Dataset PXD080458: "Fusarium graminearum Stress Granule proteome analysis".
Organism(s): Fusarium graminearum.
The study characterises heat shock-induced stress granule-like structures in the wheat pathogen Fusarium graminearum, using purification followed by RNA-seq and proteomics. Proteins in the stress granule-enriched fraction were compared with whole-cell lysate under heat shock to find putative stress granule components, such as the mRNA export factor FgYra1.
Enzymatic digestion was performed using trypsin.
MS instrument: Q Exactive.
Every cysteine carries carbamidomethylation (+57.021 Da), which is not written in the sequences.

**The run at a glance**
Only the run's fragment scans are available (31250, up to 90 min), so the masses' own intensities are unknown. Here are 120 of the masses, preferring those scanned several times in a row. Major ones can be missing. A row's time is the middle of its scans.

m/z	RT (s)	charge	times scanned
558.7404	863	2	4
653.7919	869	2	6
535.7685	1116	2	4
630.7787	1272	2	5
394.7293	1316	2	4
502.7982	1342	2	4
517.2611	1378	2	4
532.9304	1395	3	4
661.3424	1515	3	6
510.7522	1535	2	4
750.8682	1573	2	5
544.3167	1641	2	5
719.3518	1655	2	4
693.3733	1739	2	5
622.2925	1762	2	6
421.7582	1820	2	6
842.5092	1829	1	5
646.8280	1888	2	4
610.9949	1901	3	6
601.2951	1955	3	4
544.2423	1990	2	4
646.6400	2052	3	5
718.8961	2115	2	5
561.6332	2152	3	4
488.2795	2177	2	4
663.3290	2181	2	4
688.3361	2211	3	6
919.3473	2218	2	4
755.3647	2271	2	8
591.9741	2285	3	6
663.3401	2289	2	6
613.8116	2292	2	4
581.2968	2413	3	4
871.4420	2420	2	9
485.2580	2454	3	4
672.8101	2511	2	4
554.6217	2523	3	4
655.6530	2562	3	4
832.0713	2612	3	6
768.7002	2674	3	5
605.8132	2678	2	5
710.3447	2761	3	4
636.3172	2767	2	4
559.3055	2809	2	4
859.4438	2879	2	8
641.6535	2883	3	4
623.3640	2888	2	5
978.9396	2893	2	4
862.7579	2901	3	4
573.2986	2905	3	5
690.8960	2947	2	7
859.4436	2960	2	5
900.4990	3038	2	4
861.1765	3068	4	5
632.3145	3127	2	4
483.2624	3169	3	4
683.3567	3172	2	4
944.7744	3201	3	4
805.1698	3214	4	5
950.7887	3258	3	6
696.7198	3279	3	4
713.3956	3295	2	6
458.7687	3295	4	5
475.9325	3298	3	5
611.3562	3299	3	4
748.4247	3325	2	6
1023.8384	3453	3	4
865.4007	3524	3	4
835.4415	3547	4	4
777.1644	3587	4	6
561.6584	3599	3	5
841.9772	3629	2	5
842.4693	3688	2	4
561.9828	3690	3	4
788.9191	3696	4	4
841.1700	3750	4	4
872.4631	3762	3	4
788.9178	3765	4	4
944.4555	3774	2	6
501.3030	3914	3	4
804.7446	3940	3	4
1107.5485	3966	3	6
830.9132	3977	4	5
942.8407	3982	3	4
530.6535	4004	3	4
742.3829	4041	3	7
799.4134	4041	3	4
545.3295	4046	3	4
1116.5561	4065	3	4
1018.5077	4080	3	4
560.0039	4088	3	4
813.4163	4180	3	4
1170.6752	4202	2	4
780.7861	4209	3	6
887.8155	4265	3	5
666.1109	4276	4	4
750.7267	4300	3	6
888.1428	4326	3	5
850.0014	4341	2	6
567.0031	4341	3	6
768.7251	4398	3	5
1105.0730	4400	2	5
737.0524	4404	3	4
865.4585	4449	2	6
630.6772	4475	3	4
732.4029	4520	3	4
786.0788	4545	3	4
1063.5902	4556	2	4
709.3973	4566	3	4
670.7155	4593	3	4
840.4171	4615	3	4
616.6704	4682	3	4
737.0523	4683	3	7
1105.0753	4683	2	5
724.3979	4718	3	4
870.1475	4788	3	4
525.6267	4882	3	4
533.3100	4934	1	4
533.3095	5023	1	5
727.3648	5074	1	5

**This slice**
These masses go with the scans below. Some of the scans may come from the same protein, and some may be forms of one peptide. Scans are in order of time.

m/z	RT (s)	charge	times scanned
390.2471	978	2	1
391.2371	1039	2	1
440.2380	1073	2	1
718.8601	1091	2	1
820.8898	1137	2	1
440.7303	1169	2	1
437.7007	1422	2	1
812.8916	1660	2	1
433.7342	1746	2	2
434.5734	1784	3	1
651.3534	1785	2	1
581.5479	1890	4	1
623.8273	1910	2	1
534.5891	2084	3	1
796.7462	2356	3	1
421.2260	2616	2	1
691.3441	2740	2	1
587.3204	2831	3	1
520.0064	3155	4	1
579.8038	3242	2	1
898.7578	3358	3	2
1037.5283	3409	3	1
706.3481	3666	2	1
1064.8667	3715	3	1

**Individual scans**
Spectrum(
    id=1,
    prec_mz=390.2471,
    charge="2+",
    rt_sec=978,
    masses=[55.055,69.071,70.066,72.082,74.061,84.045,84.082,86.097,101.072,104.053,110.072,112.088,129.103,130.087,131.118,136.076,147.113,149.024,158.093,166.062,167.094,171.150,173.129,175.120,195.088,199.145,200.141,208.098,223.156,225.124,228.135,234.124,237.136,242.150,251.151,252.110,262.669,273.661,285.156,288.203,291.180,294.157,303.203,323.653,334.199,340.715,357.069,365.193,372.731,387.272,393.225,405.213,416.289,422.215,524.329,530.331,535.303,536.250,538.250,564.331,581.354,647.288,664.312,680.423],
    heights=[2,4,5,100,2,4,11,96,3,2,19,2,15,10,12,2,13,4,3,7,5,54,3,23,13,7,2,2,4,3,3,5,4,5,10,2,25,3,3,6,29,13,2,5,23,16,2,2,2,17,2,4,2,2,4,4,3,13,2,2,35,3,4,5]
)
Marked peaks: 72.082 imm. V, 86.097 imm. L/I, 110.072 imm. H, 112.088 imm. R-NH3, 158.093 y1-NH3, 167.094 GH-CO internal, 171.150 a2, 175.120 y1, 195.088 GH internal, 199.145 b2, 237.136 HV internal, 262.669 y4^2, 288.203 y2, 291.180 y5^2, 294.157 VGH internal, 340.715 y6^2, 387.272 y3, 393.225 b4, 524.329 y4, 564.331 y5-NH3, 581.354 y5, 680.423 y6
First choice: VVGHVLR
ID confidence: very strong
Source protein: Rab GDP dissociation inhibitor (FUG_LOCUS356141, A0A2H3FGT7, Gibberella zeae)

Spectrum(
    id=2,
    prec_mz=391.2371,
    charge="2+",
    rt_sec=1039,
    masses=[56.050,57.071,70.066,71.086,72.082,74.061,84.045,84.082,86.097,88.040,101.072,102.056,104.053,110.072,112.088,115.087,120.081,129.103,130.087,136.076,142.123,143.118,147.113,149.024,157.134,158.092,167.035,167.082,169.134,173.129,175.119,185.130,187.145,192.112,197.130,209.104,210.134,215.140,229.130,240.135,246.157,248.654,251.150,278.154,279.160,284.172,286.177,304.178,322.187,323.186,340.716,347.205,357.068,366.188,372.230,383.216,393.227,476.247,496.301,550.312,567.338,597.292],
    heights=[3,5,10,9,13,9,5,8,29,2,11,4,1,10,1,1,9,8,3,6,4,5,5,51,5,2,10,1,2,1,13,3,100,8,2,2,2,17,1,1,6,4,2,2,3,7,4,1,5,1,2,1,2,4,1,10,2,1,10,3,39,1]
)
Marked peaks: 74.061 a1, 86.097 imm. L/I, 110.072 imm. H, 112.088 imm. R-NH3, 157.134 IA-CO internal, 158.092 y1-NH3, 175.119 y1, 185.130 IA internal, 187.145 a2, 197.130 b2-H2O, 209.104 HA internal, 215.140 b2, 229.130 y2-NH3, 246.157 y2, 248.654 y4^2, 251.150 LH internal, 284.172 y5^2, 286.177 b3, 322.187 ALH internal, 340.716 y6^2, 366.188 y3-NH3, 383.216 y3, 393.227 ALHA internal, 496.301 y4, 550.312 y5-NH3, 567.338 y5
First choice: TIALHAR
ID confidence: very strong
Source protein: TATA-box-binding protein (FUG_LOCUS722, A0A2H3FY92, Gibberella zeae)

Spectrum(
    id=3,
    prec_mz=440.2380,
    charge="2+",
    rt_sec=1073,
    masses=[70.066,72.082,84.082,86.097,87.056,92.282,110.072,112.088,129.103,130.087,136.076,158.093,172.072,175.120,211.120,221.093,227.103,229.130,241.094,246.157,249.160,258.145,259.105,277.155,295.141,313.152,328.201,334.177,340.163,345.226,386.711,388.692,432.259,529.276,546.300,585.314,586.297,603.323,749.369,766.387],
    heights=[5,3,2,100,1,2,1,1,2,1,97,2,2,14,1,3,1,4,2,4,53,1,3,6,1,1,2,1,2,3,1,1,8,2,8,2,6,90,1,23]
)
Marked peaks: 72.082 imm. V, 86.097 imm. L/I, 87.056 imm. N, 112.088 imm. R-NH3, 136.076 imm. Y, 158.093 y1-NH3, 172.072 GN internal, 175.120 y1, 221.093 YG internal, 229.130 y2-NH3, 241.094 GNS-H2O internal, 246.157 y2, 249.160 a2, 258.145 SVA internal, 259.105 GNS internal, 277.155 b2, 328.201 y3-NH3, 334.177 b3, 345.226 y3, 432.259 y4, 529.276 y5-NH3, 546.300 y5, 585.314 y6-H2O, 586.297 y6-NH3, 603.323 y6, 766.387 y7
First choice: LYGNSVAR
ID confidence: very strong
Source protein: Rab GDP dissociation inhibitor (FUG_LOCUS356141, A0A2H3FGT7, Gibberella zeae)

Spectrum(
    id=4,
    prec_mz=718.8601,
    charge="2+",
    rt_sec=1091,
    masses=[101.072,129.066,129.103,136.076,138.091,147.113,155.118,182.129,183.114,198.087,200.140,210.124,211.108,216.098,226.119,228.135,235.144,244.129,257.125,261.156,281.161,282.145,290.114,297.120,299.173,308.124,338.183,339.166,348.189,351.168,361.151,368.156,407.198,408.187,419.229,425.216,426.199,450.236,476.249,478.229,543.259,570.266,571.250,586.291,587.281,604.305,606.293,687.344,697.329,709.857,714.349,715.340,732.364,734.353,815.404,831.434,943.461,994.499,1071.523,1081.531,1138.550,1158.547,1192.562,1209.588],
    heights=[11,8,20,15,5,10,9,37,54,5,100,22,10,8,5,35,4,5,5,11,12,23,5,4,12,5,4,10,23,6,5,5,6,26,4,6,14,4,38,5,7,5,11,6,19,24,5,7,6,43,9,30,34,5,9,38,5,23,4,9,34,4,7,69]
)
Marked peaks: 101.072 a1, 129.066 AG internal, 129.103 y1-H2O, 136.076 imm. Y, 147.113 y1, 198.087 AGS-H2O internal, 200.140 a2, 210.124 b2-H2O, 211.108 b2-NH3, 216.098 AGS internal, 228.135 b2, 244.129 y2-NH3, 257.125 QQ internal, 261.156 y2, 281.161 b3-H2O, 282.145 b3-NH3, 290.114 GSY-H2O internal, 299.173 b3, 308.124 GSY internal, 338.183 b4-H2O, 339.166 b4-NH3, 348.189 y3, 419.229 y4, 425.216 b5-H2O, 426.199 b5-NH3, 476.249 y5, 478.229 SYVQ internal, 586.291 y6-H2O, 587.281 y6-NH3, 604.305 y6, 606.293 b6, 687.344 b7-H2O, 709.857 prec-H2O^2, 714.349 y7-H2O, 715.340 y7-NH3, 732.364 y7, 815.404 b8-H2O, 831.434 y8, 943.461 b9-H2O, 994.499 y9, 1071.523 b11-H2O, 1081.531 y10, 1138.550 y11, 1158.547 b12-H2O, 1192.562 y12-NH3, 1209.588 y12
First choice: QVAGSYVQQGASNK
ID confidence: very strong
Source protein: Rab GDP dissociation inhibitor (FUG_LOCUS356141, A0A2H3FGT7, Gibberella zeae)

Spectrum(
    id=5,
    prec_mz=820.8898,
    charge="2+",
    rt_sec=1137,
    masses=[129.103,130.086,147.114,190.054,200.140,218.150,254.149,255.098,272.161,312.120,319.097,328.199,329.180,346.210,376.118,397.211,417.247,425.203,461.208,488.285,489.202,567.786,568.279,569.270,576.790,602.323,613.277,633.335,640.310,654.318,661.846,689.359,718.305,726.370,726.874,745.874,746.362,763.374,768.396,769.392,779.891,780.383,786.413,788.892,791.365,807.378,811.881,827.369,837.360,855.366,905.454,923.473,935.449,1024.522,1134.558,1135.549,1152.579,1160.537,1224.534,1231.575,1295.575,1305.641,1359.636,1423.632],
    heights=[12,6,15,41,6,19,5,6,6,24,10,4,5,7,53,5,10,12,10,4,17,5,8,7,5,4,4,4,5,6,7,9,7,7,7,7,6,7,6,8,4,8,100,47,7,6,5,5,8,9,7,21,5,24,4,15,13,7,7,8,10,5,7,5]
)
Marked peaks: 129.103 y1-H2O, 130.086 y1-NH3, 147.114 y1, 190.054 b1, 200.140 y2-H2O, 218.150 y2, 255.098 b2-CH4SO, 312.120 b3-CH4SO, 319.097 b2, 328.199 y3-H2O, 329.180 y3-NH3, 346.210 y3, 376.118 b3, 417.247 y4, 425.203 b4-CH4SO, 461.208 a4, 488.285 y5, 489.202 b4, 567.786 y11-H2O^2, 568.279 y11-NH3^2, 569.270 PSNAAQ internal, 576.790 y11^2, 602.323 y6, 633.335 y12^2, 661.846 y13^2, 689.359 y7, 718.305 b6, 726.370 y14^2, 726.874 y14^2 13C, 768.396 y8-H2O, 769.392 y8-NH3, 786.413 y8, 788.892 prec-CH4SO^2, 791.365 b7-CH4SO, 811.881 prec-H2O^2, 827.369 a7, 837.360 b7-H2O, 855.366 b7, 905.454 y9-H2O, 923.473 y9, 1024.522 y10, 1134.558 y11-H2O, 1135.549 y11-NH3, 1152.579 y11, 1160.537 b11-CH4SO, 1224.534 b11, 1231.575 b12-CH4SO, 1295.575 b12, 1359.636 b13-CH4SO, 1423.632 b13
First choice: [Acetyl]-M[Oxidation]EGIQTHPSNAAQAK
ID confidence: very strong
Source protein: TATA-box-binding protein (FUG_LOCUS722, A0A2H3FY92, Gibberella zeae)

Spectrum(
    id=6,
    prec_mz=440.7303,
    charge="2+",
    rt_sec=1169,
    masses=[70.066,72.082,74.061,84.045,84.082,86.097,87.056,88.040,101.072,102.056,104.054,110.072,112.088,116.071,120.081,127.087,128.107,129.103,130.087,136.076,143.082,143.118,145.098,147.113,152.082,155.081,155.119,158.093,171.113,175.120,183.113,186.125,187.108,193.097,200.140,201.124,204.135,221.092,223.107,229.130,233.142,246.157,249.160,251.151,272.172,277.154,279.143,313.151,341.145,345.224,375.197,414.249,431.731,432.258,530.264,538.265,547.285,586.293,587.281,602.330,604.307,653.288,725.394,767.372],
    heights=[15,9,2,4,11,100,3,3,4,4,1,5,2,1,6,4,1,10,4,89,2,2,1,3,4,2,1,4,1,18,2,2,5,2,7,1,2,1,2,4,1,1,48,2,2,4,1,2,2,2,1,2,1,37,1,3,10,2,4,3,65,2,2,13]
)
Compared with scan 3, this peptide measures about 0.98 Da heavier. The peaks in common include scan 3's b2, y1, y2, y3 and y4. Shifted by that mass: scan 3's y5 to 547.285, y6 to 604.307, y7 to 767.372.
Marked peaks: 72.082 imm. V, 86.097 imm. L/I, 112.088 imm. R-NH3, 136.076 imm. Y, 143.118 VA-CO internal, 158.093 y1-NH3, 171.113 VA internal, 175.120 y1, 187.108 SV internal, 193.097 YG-CO internal, 221.092 YG internal, 229.130 y2-NH3, 246.157 y2, 249.160 a2, 277.154 b2, 345.224 y3, 414.249 y4-H2O, 432.258 y4, 547.285 y5, 586.293 y6-H2O, 587.281 y6-NH3, 604.307 y6, 767.372 y7
First choice: LYGN[Deamidated]SVAR
ID confidence: very strong
Source protein: Rab GDP dissociation inhibitor (FUG_LOCUS356141, A0A2H3FGT7, Gibberella zeae)

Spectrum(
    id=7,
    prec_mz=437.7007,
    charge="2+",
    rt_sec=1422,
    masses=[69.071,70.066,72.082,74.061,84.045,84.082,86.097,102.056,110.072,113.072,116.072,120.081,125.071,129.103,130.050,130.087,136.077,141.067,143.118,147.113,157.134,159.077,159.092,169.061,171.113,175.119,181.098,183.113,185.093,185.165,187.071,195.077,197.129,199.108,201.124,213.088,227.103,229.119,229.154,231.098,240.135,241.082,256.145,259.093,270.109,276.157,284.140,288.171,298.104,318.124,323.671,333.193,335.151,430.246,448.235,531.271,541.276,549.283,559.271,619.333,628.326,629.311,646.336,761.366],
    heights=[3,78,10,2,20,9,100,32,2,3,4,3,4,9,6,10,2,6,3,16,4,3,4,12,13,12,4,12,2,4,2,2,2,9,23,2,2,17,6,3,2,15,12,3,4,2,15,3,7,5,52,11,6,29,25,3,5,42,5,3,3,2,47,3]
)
Marked peaks: 70.066 imm. P, 84.045 imm. E-H2O, 84.082 imm. K-NH3, 102.056 a1, 129.103 y1-H2O, 130.087 y1-NH3, 147.113 y1, 159.077 a2, 159.092 imm. W, 169.061 b2-H2O, 187.071 b2, 298.104 b3-H2O, 333.193 y2, 430.246 y3, 541.276 y4-H2O
First choice: EGEEPWK
ID confidence: strong
Source protein: Rab GDP dissociation inhibitor (FUG_LOCUS356141, A0A2H3FGT7, Gibberella zeae)

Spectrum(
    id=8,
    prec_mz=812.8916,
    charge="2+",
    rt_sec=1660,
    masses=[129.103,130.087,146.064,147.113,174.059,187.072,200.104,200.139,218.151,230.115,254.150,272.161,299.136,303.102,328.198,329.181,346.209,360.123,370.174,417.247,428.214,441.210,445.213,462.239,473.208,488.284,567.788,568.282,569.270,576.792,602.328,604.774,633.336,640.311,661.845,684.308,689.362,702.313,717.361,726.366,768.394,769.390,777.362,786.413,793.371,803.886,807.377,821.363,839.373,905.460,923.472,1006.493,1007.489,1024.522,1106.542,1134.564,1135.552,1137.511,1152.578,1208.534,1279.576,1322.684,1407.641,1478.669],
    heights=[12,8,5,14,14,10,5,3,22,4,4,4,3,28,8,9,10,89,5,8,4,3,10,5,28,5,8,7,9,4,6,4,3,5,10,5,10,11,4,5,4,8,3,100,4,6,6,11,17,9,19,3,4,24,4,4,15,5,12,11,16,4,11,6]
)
Against scan 5, the neutral mass is about 16.00 Da lighter. The peaks in common include that scan's y8, y9, y10, y11, y11^2, y12^2, y13^2 and y14^2. Moved by the same mass: scan 5's b1 to 174.059, b2 to 303.102, b3 to 360.123, b4 to 473.208, b6 to 702.313.
Marked peaks: 129.103 y1-H2O, 130.087 y1-NH3, 146.064 a1, 147.113 y1, 174.059 b1, 187.072 EG internal, 200.104 AQ internal, 200.139 y2-H2O, 218.151 y2, 230.115 QT internal, 299.136 PSN internal, 303.102 b2, 328.198 y3-H2O, 329.181 y3-NH3, 346.209 y3, 360.123 b3, 370.174 PSNA internal, 417.247 y4, 428.214 EGIQ internal, 441.210 PSNAA internal, 445.213 a4, 462.239 y9^2, 473.208 b4, 488.284 y5, 567.788 y11-H2O^2, 568.282 y11-NH3^2, 569.270 PSNAAQ internal, 576.792 y11^2, 602.328 y6, 604.774 b11^2, 633.336 y12^2, 661.845 y13^2, 684.308 b6-H2O, 689.362 y7, 702.313 b6, 717.361 y14-H2O^2, 726.366 y14^2, 768.394 y8-H2O, 769.390 y8-NH3, 786.413 y8, 803.886 prec-H2O^2, 821.363 b7-H2O, 839.373 b7, 905.460 y9-H2O, 923.472 y9, 1007.489 y10-NH3, 1024.522 y10, 1134.564 y11-H2O, 1135.552 y11-NH3, 1137.511 b10, 1152.578 y11, 1208.534 b11, 1279.576 b12, 1322.684 y13, 1407.641 b13, 1478.669 b14
First choice: [Acetyl]-MEGIQTHPSNAAQAK
ID confidence: very strong
Source protein: TATA-box-binding protein (FUG_LOCUS722, A0A2H3FY92, Gibberella zeae)

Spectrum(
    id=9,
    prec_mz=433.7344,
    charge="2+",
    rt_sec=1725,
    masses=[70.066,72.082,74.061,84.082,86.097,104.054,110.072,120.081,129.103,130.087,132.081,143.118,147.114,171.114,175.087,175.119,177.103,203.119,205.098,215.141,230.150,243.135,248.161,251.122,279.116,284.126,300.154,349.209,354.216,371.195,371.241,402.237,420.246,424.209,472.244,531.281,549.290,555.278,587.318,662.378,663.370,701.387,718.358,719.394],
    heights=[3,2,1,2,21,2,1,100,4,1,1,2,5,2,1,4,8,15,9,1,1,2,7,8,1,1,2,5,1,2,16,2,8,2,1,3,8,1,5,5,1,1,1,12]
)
Marked peaks: 74.061 imm. T, 84.082 imm. K-NH3, 86.097 imm. L/I, 120.081 imm. F, 129.103 y1-H2O, 130.087 y1-NH3, 143.118 GL-CO internal, 147.114 y1, 171.114 GL internal, 177.103 a2, 205.098 b2, 215.141 LE-CO internal, 230.150 y2-H2O, 243.135 LE internal, 248.161 y2, 300.154 GLE internal, 349.209 y3, 371.195 GLEA internal, 402.237 y4-H2O, 420.246 y4, 531.281 y5-H2O, 549.290 y5, 662.378 y6, 701.387 y7-H2O, 719.394 y7
First choice: FGLEATTK
ID confidence: very strong
Source protein: Rab GDP dissociation inhibitor (FUG_LOCUS356141, A0A2H3FGT7, Gibberella zeae)

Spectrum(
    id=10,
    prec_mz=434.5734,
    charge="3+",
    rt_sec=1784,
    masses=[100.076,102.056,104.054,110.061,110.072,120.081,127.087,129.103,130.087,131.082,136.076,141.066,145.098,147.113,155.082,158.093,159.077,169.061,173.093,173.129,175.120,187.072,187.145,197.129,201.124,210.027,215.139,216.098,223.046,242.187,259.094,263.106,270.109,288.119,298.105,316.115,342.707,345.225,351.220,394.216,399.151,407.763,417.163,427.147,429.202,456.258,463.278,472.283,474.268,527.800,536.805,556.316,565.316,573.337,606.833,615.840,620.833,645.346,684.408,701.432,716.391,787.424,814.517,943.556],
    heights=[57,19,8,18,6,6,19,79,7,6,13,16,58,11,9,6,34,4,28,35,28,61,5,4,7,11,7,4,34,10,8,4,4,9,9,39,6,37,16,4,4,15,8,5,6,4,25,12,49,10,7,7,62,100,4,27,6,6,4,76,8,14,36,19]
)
Marked peaks: 102.056 imm. E, 131.082 TG-CO internal, 141.066 TG-H2O internal, 145.098 a2, 155.082 b2-H2O, 158.093 y1-NH3, 159.077 TG internal, 169.061 GE-H2O internal, 173.093 b2, 175.120 y1, 187.072 GE internal, 242.187 LK internal, 259.094 EE internal, 270.109 TGE-H2O internal, 288.119 TGE internal, 298.105 GEE-H2O internal, 316.115 GEE internal, 342.707 y6-NH3^2, 345.225 y3, 351.220 y6^2, 407.763 y7^2, 417.163 TGEE internal, 429.202 GEEL internal, 456.258 y4-H2O, 463.278 y8-H2O^2, 472.283 y8^2, 474.268 y4, 527.800 y9-H2O^2, 536.805 y9^2, 556.316 y5-NH3, 565.316 y10^2, 573.337 y5, 606.833 y11-H2O^2, 615.840 y11^2, 684.408 y6-NH3, 701.432 y6, 814.517 y7, 943.556 y8
First choice: ATGEELKVEGLR
ID confidence: very strong
Source protein: Rab GDP dissociation inhibitor (FUG_LOCUS356141, A0A2H3FGT7, Gibberella zeae)

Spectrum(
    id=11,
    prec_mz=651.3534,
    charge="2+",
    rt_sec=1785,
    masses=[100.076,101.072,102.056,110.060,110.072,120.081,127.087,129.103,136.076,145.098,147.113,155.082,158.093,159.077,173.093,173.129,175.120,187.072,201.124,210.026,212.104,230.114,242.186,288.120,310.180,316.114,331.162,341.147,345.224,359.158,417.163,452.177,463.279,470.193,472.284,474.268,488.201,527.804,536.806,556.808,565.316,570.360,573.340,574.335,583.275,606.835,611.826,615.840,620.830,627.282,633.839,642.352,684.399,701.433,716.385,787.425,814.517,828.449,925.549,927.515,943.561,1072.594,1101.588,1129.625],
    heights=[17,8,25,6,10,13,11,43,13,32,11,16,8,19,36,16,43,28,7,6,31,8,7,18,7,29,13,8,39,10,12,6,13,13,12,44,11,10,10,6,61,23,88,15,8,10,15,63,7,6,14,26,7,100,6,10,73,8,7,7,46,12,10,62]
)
The same neutral mass as scan 10, in a different charge state and at about the same time. The peaks in common include that scan's y5, y6, y7, y8, y8^2, y9^2, y10^2 and y11^2.
Marked peaks: 102.056 imm. E, 145.098 a2, 155.082 b2-H2O, 158.093 y1-NH3, 159.077 TG internal, 173.093 b2, 175.120 y1, 187.072 GE internal, 212.104 b3-H2O, 230.114 b3, 242.186 LK internal, 288.120 TGE internal, 316.114 GEE internal, 331.162 a4, 341.147 b4-H2O, 345.224 y3, 359.158 b4, 417.163 TGEE internal, 463.279 y8-H2O^2, 470.193 b5-H2O, 472.284 y8^2, 474.268 y4, 488.201 b5, 527.804 y9-H2O^2, 536.806 y9^2, 556.808 y10-NH3^2, 565.316 y10^2, 573.340 y5, 583.275 b6-H2O, 606.835 y11-H2O^2, 615.840 y11^2, 642.352 prec-H2O^2, 701.433 y6, 814.517 y7, 828.449 b8, 925.549 y8-H2O, 943.561 y8, 1072.594 y9, 1129.625 y10
First choice: ATGEELKVEGLR
ID confidence: very strong
Source protein: Rab GDP dissociation inhibitor (FUG_LOCUS356141, A0A2H3FGT7, Gibberella zeae)

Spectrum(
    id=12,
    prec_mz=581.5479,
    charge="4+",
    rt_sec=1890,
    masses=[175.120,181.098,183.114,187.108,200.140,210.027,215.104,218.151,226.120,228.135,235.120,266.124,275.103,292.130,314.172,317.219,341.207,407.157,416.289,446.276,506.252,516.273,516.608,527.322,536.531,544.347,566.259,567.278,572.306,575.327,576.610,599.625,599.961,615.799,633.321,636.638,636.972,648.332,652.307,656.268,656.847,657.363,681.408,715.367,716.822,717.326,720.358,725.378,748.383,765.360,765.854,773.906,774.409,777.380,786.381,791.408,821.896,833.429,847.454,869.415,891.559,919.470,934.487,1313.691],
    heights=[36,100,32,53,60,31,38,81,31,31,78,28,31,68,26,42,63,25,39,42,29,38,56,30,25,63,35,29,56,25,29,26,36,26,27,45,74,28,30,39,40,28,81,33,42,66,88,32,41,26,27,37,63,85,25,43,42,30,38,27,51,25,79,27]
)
Marked peaks: 200.140 y2-H2O, 218.151 y2, 228.135 QV internal, 235.120 PH internal, 266.124 HQ internal, 275.103 b2-NH3, 292.130 b2, 317.219 y3, 341.207 y6^2, 407.157 b3, 416.289 y4, 446.276 y8^2, 506.252 b8^2, 516.273 y13^3, 516.608 y13^3 13C, 527.322 y5-NH3, 544.347 y5, 636.638 b15^3, 636.972 b15^3 13C, 648.332 b5, 652.307 b10^2, 656.268 PHYEE internal, 656.847 y11^2, 681.408 y6, 716.822 b11^2, 717.326 b11^2 13C, 725.378 y12^2, 765.360 b12^2, 773.906 y13^2, 774.409 y13^2 13C, 777.380 b6, 821.896 b13^2
First choice: YQDKLEPHYEEPLHQVVAK
ID confidence: very strong
Source protein: FACT complex subunit POB3 (POB3, Q4IJU0, Gibberella zeae)

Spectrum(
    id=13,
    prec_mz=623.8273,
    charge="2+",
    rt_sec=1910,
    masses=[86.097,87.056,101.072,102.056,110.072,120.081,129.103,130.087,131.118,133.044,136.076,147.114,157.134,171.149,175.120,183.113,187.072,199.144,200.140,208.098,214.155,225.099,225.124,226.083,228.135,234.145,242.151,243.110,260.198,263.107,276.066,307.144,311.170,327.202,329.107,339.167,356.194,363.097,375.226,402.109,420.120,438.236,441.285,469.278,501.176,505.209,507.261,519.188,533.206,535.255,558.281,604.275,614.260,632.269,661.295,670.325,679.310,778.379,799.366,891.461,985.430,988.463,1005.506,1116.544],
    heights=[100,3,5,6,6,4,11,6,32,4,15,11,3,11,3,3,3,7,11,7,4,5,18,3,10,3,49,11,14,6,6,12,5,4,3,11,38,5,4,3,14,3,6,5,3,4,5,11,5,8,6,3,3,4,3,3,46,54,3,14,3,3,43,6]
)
Marked peaks: 86.097 imm. L/I, 87.056 imm. N, 101.072 imm. Q, 129.103 y1-H2O, 130.087 y1-NH3, 133.044 imm. C(cam), 147.114 y1, 200.140 NI-CO internal, 214.155 a2, 225.124 b2-NH3, 228.135 NI internal, 242.151 b2, 243.110 QN internal, 260.198 y2, 276.066 CD internal, 327.202 NIV internal, 339.167 b3-NH3, 356.194 b3, 363.097 SCD internal, 375.226 y3, 420.120 GSCD internal, 441.285 a4, 469.278 b4, 535.255 y4, 558.281 y10-H2O^2, 604.275 y5-H2O, 661.295 y6-H2O, 679.310 y6, 778.379 y7, 891.461 y8, 1005.506 y9, 1116.544 y10-NH3
First choice: IQNIVGSCDIK
ID confidence: very strong
Source protein: TATA-box-binding protein (FUG_LOCUS722, A0A2H3FY92, Gibberella zeae)
Probable co-eluting peptide: VVLGDESGQGEEYTVCK (3+), giving 199.144 b2, 307.144 y2, 507.261 y4, 670.325 y5, 799.366 y6, 985.430 y8

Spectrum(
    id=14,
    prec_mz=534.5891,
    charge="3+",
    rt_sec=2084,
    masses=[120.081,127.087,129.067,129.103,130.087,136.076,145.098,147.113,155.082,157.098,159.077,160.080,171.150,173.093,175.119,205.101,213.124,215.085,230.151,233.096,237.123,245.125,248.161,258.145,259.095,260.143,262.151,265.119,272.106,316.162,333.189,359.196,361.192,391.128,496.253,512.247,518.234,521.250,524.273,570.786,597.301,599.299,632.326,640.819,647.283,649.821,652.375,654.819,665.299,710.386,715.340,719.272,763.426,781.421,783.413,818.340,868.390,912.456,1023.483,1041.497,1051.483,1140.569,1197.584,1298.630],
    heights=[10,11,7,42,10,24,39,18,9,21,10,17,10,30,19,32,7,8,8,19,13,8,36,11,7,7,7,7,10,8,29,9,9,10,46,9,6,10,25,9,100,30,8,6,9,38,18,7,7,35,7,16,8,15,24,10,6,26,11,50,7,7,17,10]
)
Marked peaks: 120.081 imm. F, 129.103 y1-H2O, 130.087 y1-NH3, 145.098 a2, 147.113 y1, 155.082 b2-H2O, 157.098 GV internal, 159.077 TG internal, 173.093 b2, 205.101 TM-CO internal, 215.085 TM-H2O internal, 230.151 y2-H2O, 233.096 TM internal, 248.161 y2, 258.145 TGV internal, 259.095 EE internal, 260.143 MK internal, 359.196 y3-H2O, 512.247 y8-H2O^2, 521.250 y8^2, 524.273 y4, 570.786 y9^2, 599.299 y10^2, 640.819 y11-H2O^2, 649.821 y11^2, 652.375 y5, 715.340 y12^2, 783.413 y6, 912.456 y7, 1023.483 y8-H2O, 1041.497 y8, 1140.569 y9, 1197.584 y10, 1298.630 y11
First choice: ATMTGVEEMKFETK
ID confidence: very strong
Source protein: Rab GDP dissociation inhibitor (FUG_LOCUS356141, A0A2H3FGT7, Gibberella zeae)
Probable co-eluting peptide: GAAEM[Oxidation]GADVAITYASR (3+), giving 129.067 b2, 175.119 y1, 262.151 y2, 333.189 y3, 496.253 y4, 597.301 y5, 710.386 y6, 719.272 b8, 781.421 y7, 818.340 b9

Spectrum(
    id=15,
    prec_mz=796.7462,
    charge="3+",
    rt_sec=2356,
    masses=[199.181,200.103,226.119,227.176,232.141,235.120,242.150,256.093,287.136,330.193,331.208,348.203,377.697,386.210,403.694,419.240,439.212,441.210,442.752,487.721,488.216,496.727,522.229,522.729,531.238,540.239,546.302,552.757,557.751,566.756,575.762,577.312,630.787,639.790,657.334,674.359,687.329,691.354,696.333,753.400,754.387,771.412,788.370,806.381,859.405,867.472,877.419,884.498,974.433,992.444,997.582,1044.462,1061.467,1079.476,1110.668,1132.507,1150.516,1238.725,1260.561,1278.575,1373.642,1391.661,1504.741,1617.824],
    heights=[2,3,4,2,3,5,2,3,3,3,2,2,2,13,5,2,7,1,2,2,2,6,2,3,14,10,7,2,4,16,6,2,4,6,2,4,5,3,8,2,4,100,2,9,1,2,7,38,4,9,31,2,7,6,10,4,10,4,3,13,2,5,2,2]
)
Marked peaks: 199.181 LI-CO internal, 200.103 AQ internal, 226.119 PQ internal, 227.176 LI internal, 232.141 y2, 235.120 b2, 242.150 QL internal, 287.136 SAQ internal, 330.193 b3-H2O, 331.208 y3, 348.203 b3, 377.697 y7-NH3^2, 386.210 y7^2, 403.694 b8^2, 419.240 b4, 439.212 b9^2, 441.210 PQSQ internal, 442.752 y8^2, 487.721 b10-H2O^2, 488.216 b10-NH3^2, 496.727 b10^2, 531.238 b11-H2O^2, 540.239 b11^2, 546.302 y5, 566.756 b12-H2O^2, 575.762 b12^2, 577.312 b6, 630.787 b13-H2O^2, 639.790 b13^2, 657.334 y6-NH3, 674.359 y6, 687.329 b14-H2O^2, 691.354 b7, 696.333 b14^2, 753.400 y7-H2O, 754.387 y7-NH3, 771.412 y7, 788.370 b8-H2O, 806.381 b8, 859.405 b9-H2O, 867.472 y8-NH3, 877.419 b9, 884.498 y8, 974.433 b10-H2O, 992.444 b10, 997.582 y9, 1061.467 b11-H2O, 1079.476 b11, 1110.668 y10, 1132.507 b12-H2O, 1150.516 b12, 1238.725 y11, 1260.561 b13-H2O, 1278.575 b13, 1373.642 b14-H2O, 1391.661 b14, 1504.741 b15, 1617.824 b16
First choice: HPLAGTNDADSAQLIIPQSQVGR
ID confidence: very strong
Source protein: Rab GDP dissociation inhibitor (FUG_LOCUS356141, A0A2H3FGT7, Gibberella zeae)

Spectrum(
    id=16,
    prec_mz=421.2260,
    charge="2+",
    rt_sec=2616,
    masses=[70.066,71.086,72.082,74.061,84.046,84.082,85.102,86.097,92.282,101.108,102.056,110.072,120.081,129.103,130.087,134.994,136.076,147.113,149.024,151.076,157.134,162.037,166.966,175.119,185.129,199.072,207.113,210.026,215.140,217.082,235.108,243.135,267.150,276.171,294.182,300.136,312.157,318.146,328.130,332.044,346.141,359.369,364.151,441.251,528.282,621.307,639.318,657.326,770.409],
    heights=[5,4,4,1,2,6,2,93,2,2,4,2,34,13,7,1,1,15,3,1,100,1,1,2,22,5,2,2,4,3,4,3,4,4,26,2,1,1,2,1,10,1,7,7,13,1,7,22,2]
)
Marked peaks: 84.046 imm. E-H2O, 84.082 imm. K-NH3, 86.097 imm. L/I, 101.108 imm. K, 102.056 imm. E, 120.081 imm. F, 129.103 y1-H2O, 130.087 y1-NH3, 147.113 y1, 157.134 a2, 185.129 b2, 199.072 ES-H2O internal, 207.113 SF-CO internal, 215.140 LE-CO internal, 217.082 ES internal, 235.108 SF internal, 243.135 LE internal, 276.171 y2-H2O, 294.182 y2, 346.141 ESF-H2O internal, 364.151 ESF internal, 441.251 y3, 528.282 y4, 639.318 y5-H2O, 657.326 y5, 770.409 y6
First choice: ALESFFK
ID confidence: very strong
Source protein: FACT complex subunit POB3 (POB3, Q4IJU0, Gibberella zeae)

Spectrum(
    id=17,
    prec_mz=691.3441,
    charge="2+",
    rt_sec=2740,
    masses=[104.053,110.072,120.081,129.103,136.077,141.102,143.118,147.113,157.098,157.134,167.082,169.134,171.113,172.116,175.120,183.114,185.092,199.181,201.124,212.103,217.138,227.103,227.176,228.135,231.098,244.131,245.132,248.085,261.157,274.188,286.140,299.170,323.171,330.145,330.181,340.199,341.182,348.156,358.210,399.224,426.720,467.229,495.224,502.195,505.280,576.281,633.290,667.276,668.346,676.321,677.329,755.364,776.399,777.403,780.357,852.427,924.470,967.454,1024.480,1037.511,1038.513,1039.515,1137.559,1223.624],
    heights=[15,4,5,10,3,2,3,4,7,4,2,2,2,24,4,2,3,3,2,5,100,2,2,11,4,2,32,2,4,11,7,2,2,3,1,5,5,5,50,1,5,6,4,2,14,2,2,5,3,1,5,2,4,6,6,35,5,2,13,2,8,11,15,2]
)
Marked peaks: 104.053 imm. M, 120.081 imm. F, 129.103 y1-H2O, 136.077 imm. Y, 143.118 LG-CO internal, 147.113 y1, 157.098 PS-CO internal, 167.082 PS-H2O internal, 171.113 LG internal, 185.092 PS internal, 199.181 IL-CO internal, 212.103 PN internal, 217.138 a2, 227.176 IL internal, 244.131 y2-NH3, 245.132 b2, 261.157 y2, 286.140 LGD internal, 330.145 PSY-H2O internal, 340.199 y3-H2O, 341.182 y3-NH3, 348.156 PSY internal, 399.224 ILGD internal, 426.720 y7^2, 495.224 PSYF internal, 505.280 y4, 668.346 y5, 755.364 y6, 852.427 y7, 967.454 y8, 1024.480 b9, 1137.559 y10
First choice: MILGDPSYFPNK
ID confidence: very strong
Source protein: Rab GDP dissociation inhibitor (FUG_LOCUS356141, A0A2H3FGT7, Gibberella zeae)

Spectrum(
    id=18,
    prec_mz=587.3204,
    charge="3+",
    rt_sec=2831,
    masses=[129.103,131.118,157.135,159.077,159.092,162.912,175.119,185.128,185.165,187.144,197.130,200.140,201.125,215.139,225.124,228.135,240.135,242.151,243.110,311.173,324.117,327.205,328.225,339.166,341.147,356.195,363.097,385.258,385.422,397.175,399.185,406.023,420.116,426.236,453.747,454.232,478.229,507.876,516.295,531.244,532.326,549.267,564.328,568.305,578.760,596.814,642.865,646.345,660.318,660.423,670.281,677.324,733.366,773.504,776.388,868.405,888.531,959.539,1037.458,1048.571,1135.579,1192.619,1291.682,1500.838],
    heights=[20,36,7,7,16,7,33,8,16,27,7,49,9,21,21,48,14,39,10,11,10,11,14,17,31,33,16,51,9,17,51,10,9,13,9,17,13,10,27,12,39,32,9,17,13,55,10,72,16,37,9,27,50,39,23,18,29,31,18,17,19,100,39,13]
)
Relative to scan 13, this peptide measures about 513.30 Da heavier. Recurring here: that scan's b2 and b3. Shifted by that mass: that scan's y1 to 660.423 (y5 here), y2 to 773.504 (y6 here), y3 to 888.531 (y7 here), y4 to 1048.571 (y8 here), y6 to 1192.619 (y10 here).
Marked peaks: 175.119 y1, 200.140 NI-CO internal, 225.124 b2-NH3, 228.135 NI internal, 242.151 b2, 243.110 QN internal, 327.205 NIV internal, 339.166 b3-NH3, 356.195 b3, 363.097 SCD internal, 385.258 y3, 532.326 y4, 568.305 y9^2, 596.814 y10^2, 646.345 y11^2, 660.423 y5, 773.504 y6, 888.531 y7, 1048.571 y8, 1192.619 y10, 1291.682 y11
First choice: IQNIVGSCDIKFPIR
ID confidence: very strong
Source protein: TATA-box-binding protein (FUG_LOCUS722, A0A2H3FY92, Gibberella zeae)

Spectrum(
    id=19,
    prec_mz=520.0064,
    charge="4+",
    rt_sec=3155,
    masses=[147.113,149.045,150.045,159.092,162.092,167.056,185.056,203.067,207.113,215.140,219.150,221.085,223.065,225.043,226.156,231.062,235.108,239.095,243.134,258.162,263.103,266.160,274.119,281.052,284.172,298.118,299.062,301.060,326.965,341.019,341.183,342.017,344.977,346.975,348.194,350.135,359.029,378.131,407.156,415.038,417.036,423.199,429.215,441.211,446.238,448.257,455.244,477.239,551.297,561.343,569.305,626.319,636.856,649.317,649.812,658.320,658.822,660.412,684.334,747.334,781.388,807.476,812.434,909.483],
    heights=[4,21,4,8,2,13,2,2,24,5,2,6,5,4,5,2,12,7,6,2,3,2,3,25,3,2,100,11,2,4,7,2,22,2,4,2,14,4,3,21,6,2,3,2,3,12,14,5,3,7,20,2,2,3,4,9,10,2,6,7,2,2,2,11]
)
Marked peaks: 147.113 y1, 159.092 imm. W, 207.113 a2, 235.108 b2, 266.160 y2-H2O, 284.172 y2, 341.183 DPK internal, 348.194 b3, 350.135 SFD internal, 407.156 GSFD internal, 423.199 PSTH internal, 429.215 IEW internal, 446.238 y8-H2O^2, 455.244 y8^2, 477.239 b4, 551.297 y5-H2O, 569.305 y5, 626.319 PKDPST internal, 649.317 y12-H2O^2, 649.812 y12-NH3^2, 658.320 y12^2, 658.822 y12^2 13C, 684.334 y6, 812.434 y7, 909.483 y8
First choice: SFIEWVGSFDPKDPSTHK
ID confidence: very strong
Source protein: Rab GDP dissociation inhibitor (FUG_LOCUS356141, A0A2H3FGT7, Gibberella zeae)
Probable co-eluting peptide: DDFVIPFGK (2+), giving 231.062 b2, 378.131 b3, 448.257 y4, 561.343 y5, 660.412 y6, 807.476 y7

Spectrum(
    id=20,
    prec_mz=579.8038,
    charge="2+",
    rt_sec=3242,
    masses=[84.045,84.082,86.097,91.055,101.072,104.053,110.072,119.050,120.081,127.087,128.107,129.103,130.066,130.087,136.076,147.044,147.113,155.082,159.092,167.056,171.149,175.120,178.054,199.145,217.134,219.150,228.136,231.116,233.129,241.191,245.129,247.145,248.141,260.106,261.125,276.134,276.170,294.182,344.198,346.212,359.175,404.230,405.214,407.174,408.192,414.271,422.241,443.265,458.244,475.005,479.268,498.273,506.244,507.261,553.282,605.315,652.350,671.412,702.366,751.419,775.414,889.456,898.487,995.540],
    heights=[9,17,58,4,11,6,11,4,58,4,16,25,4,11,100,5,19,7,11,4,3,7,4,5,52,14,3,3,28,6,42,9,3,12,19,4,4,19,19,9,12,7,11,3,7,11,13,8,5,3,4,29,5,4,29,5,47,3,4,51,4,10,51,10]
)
Marked peaks: 84.045 imm. Q-NH3, 84.082 imm. K-NH3, 101.072 imm. Q, 104.053 imm. M, 120.081 imm. F, 129.103 y1-H2O, 130.087 y1-NH3, 136.076 imm. Y, 147.113 y1, 171.149 VV-CO internal, 199.145 VV internal, 217.134 PF-CO internal, 219.150 FV-CO internal, 231.116 VM internal, 233.129 a2, 245.129 PF internal, 247.145 FV internal, 248.141 QF-CO internal, 260.106 MQ internal, 261.125 b2, 276.134 QF internal, 276.170 y2-H2O, 294.182 y2, 344.198 PFV internal, 346.212 FVV internal, 359.175 VMQ internal, 404.230 y3-H2O, 405.214 y3-NH3, 407.174 MQF internal, 408.192 b3, 422.241 y3, 443.265 PFVV internal, 458.244 VVMQ internal, 479.268 a4, 498.273 y8^2, 506.244 VMQF internal, 507.261 b4, 553.282 y4, 652.350 y5, 702.366 PFVVMQ internal, 751.419 y6, 898.487 y7, 995.540 y8
First choice: YPFVVMQFK
ID confidence: very strong
Source protein: FACT complex subunit POB3 (POB3, Q4IJU0, Gibberella zeae)

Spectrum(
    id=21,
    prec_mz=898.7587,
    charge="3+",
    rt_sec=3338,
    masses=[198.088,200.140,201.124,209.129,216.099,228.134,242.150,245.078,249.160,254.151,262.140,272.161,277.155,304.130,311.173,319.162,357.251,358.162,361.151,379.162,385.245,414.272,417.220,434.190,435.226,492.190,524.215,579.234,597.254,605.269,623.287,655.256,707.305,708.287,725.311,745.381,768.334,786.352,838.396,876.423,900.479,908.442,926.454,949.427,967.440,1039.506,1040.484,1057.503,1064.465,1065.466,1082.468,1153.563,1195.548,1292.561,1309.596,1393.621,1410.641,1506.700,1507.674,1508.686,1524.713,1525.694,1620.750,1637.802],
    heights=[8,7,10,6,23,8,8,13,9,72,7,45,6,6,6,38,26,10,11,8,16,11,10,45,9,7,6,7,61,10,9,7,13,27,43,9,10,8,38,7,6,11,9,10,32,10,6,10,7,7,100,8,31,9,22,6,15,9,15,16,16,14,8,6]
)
Marked peaks: 198.088 NT-H2O internal, 200.140 LN-CO internal, 201.124 b2, 216.099 NT internal, 228.134 LN internal, 242.150 IQ internal, 245.078 DE internal, 249.160 IY-CO internal, 254.151 b3-H2O, 262.140 y2, 272.161 b3, 277.155 IY internal, 319.162 y3, 357.251 a4, 358.162 IDE internal, 379.162 YGGT internal, 385.245 b4, 434.190 y4, 435.226 SAIY internal, 597.254 y5, 707.305 y6-H2O, 708.287 y6-NH3, 725.311 y6, 838.396 y7, 949.427 y8-H2O, 967.440 y8, 1057.503 b10, 1064.465 y9-H2O, 1065.466 y19-NH3^2, 1082.468 y9, 1195.548 y10, 1292.561 y11-NH3, 1309.596 y11, 1393.621 y12-NH3, 1410.641 y12, 1620.750 y14-NH3
First choice: LSAIYGGTYMLNTNIDEIQYDGDK
ID confidence: very strong
Source protein: Rab GDP dissociation inhibitor (FUG_LOCUS356141, A0A2H3FGT7, Gibberella zeae)

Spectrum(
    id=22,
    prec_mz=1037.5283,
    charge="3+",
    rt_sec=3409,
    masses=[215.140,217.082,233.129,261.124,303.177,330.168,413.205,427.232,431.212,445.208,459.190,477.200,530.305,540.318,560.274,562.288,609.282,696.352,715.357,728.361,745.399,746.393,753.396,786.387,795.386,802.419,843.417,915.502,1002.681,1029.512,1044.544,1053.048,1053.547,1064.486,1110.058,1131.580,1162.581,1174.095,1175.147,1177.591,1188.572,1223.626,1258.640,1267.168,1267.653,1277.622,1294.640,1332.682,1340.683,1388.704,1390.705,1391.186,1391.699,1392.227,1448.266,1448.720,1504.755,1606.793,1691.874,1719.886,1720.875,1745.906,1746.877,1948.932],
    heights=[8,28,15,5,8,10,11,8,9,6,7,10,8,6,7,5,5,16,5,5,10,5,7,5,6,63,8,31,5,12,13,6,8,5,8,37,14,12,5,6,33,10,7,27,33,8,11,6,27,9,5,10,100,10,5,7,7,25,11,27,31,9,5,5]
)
Marked peaks: 215.140 LT internal, 217.082 b2, 233.129 PY-CO internal, 261.124 PY internal, 303.177 y3, 330.168 b3, 413.205 b4-H2O, 431.212 b4, 445.208 PAFE internal, 477.200 PYSE internal, 530.305 y5, 560.274 b5-H2O, 696.352 y13^2, 728.361 y7-NH3, 745.399 y7, 795.386 b14-NH3^2, 802.419 y8, 915.502 y9, 1044.544 y10, 1053.048 y19^2, 1053.547 y19^2 13C, 1110.058 y20^2, 1131.580 y11, 1162.581 b10, 1174.095 y21^2, 1223.626 y22^2, 1258.640 y23-NH3^2, 1267.168 y23^2, 1277.622 y12-NH3, 1294.640 y12, 1340.683 y24^2, 1391.186 y25^2, 1391.699 y13, 1504.755 y14, 1606.793 b14, 1691.874 a15, 1719.886 b15, 1720.875 b15 13C
First choice: SELTFSVQNRPAFELPYSEIGNTNLAGR
ID confidence: strong
Source protein: FACT complex subunit POB3 (POB3, Q4IJU0, Gibberella zeae)

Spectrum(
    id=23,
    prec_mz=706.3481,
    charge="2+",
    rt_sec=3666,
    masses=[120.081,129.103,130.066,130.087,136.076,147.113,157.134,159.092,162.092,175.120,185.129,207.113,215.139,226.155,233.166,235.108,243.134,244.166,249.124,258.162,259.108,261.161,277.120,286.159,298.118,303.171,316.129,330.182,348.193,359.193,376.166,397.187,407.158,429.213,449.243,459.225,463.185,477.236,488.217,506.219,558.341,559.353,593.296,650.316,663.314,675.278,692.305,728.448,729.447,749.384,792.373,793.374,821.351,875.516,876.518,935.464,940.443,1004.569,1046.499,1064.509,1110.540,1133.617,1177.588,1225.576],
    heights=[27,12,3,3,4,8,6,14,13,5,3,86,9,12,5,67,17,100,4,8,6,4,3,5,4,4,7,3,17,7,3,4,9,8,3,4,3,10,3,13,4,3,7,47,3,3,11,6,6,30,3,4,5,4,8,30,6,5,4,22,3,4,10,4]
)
Relative to scan 19, the neutral mass is about 665.31 Da lighter. Shared peaks include scan 19's b2, b3, b4 and y1. Shifted by that mass: that scan's y8 to 244.166 (y2 here).
Marked peaks: 120.081 imm. F, 129.103 y1-H2O, 130.087 y1-NH3, 147.113 y1, 159.092 imm. W, 207.113 a2, 215.139 IE-CO internal, 226.155 y2-H2O, 233.166 FI-CO internal, 235.108 b2, 243.134 IE internal, 244.166 y2, 261.161 FI internal, 298.118 EW-H2O internal, 316.129 EW internal, 330.182 b3-H2O, 348.193 b3, 359.193 y3, 407.158 GSFD internal, 429.213 IEW internal, 449.243 a4, 459.225 b4-H2O, 477.236 b4, 593.296 y5, 650.316 y6, 663.314 b5, 749.384 y7, 935.464 y8, 1046.499 y9-H2O, 1064.509 y9, 1177.588 y10
First choice: SFIEWVGSFDPK
ID confidence: very strong
Source protein: Rab GDP dissociation inhibitor (FUG_LOCUS356141, A0A2H3FGT7, Gibberella zeae)

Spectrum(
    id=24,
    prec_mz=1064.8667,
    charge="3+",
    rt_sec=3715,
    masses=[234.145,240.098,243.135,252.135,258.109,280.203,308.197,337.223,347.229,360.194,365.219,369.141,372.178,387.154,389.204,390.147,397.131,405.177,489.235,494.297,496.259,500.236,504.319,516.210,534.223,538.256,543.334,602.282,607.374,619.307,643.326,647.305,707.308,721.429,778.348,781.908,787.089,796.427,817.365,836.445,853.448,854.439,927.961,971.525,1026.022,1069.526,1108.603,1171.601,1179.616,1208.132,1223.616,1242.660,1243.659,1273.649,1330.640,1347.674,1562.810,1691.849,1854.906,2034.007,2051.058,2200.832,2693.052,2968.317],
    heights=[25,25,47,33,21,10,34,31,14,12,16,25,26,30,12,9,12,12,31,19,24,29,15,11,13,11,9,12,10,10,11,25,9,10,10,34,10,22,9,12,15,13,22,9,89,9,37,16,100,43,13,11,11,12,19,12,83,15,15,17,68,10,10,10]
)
Marked peaks: 234.145 y2, 240.098 EQ-H2O internal, 243.135 b2, 252.135 GPP internal, 258.109 EQ internal, 308.197 PPI internal, 347.229 y3, 360.194 PVY internal, 365.219 GPPI internal, 369.141 EEQ-H2O internal, 372.178 b3, 387.154 EEQ internal, 405.177 EQF internal, 489.235 PVYE internal, 494.297 y4, 500.236 b4, 504.319 PPIPV internal, 534.223 EEQF internal, 619.307 a5, 647.305 b5, 721.429 y6, 778.348 b6, 781.908 y14^2, 817.365 b7-H2O, 836.445 y7, 927.961 y16^2, 1026.022 y18^2, 1108.603 y10, 1179.616 y21^2, 1208.132 y22^2, 1273.649 y23^2, 1562.810 y14, 1691.849 y15, 1854.906 y16, 2034.007 y18-NH3
First choice: IEEQFMGPPIPVYEPLEDGSKDNIFISK
ID confidence: very strong
Source protein: Rab GDP dissociation inhibitor (FUG_LOCUS356141, A0A2H3FGT7, Gibberella zeae)

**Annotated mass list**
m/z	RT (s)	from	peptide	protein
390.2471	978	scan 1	VVGHVLR	Rab GDP dissociation inhibitor (A0A2H3FGT7)
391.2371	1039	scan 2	TIALHAR	TATA-box-binding protein (A0A2H3FY92)
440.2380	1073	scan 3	LYGNSVAR	Rab GDP dissociation inhibitor (A0A2H3FGT7)
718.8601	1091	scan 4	QVAGSYVQQGASNK	Rab GDP dissociation inhibitor (A0A2H3FGT7)
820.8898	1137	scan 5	[Acetyl]-M[Oxidation]EGIQTHPSNAAQAK	TATA-box-binding protein (A0A2H3FY92)
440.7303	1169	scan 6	LYGN[Deamidated]SVAR	Rab GDP dissociation inhibitor (A0A2H3FGT7)
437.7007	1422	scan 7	EGEEPWK	Rab GDP dissociation inhibitor (A0A2H3FGT7)
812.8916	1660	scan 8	[Acetyl]-MEGIQTHPSNAAQAK	TATA-box-binding protein (A0A2H3FY92)
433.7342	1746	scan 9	FGLEATTK	Rab GDP dissociation inhibitor (A0A2H3FGT7)
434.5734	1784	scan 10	ATGEELKVEGLR	Rab GDP dissociation inhibitor (A0A2H3FGT7)
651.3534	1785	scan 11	ATGEELKVEGLR	Rab GDP dissociation inhibitor (A0A2H3FGT7)
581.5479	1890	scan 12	YQDKLEPHYEEPLHQVVAK	POB3
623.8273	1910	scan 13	IQNIVGSCDIK	TATA-box-binding protein (A0A2H3FY92)
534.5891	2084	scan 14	ATMTGVEEMKFETK	Rab GDP dissociation inhibitor (A0A2H3FGT7)
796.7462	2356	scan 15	HPLAGTNDADSAQLIIPQSQVGR	Rab GDP dissociation inhibitor (A0A2H3FGT7)
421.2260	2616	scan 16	ALESFFK	POB3
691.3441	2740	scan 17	MILGDPSYFPNK	Rab GDP dissociation inhibitor (A0A2H3FGT7)
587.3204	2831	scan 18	IQNIVGSCDIKFPIR	TATA-box-binding protein (A0A2H3FY92)
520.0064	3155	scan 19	SFIEWVGSFDPKDPSTHK	Rab GDP dissociation inhibitor (A0A2H3FGT7)
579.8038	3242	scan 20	YPFVVMQFK	POB3
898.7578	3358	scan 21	LSAIYGGTYMLNTNIDEIQYDGDK	Rab GDP dissociation inhibitor (A0A2H3FGT7)
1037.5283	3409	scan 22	SELTFSVQNRPAFELPYSEIGNTNLAGR	POB3
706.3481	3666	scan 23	SFIEWVGSFDPK	Rab GDP dissociation inhibitor (A0A2H3FGT7)
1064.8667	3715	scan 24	IEEQFMGPPIPVYEPLEDGSKDNIFISK	Rab GDP dissociation inhibitor (A0A2H3FGT7)

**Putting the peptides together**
- Scans 1, 3, 4, 6, 7, 9, 10, 11, 14, 15, 17, 19, 21, 23 and 24: 13 peptides of Rab GDP dissociation inhibitor (FUG_LOCUS356141, A0A2H3FGT7, Gibberella zeae). These scans cover residues 63-69, 109-122, 151-168, 184-191, 222-229, 252-275, 281-294, 297-308, 311-317, 324-346, 395-422 and 444-455 of its 464 residues.
- Scans 2, 5, 8, 13 and 18: 4 peptides of TATA-box-binding protein (FUG_LOCUS722, A0A2H3FY92, Gibberella zeae). These scans cover residues 1-15, 98-104 and 171-185 of its 254 residues.
- Scans 12, 16, 20 and 22: 4 peptides of FACT complex subunit POB3 (POB3, Q4IJU0, Gibberella zeae). These scans cover residues 116-143, 305-313, 333-351 and 453-459 of its 569 residues.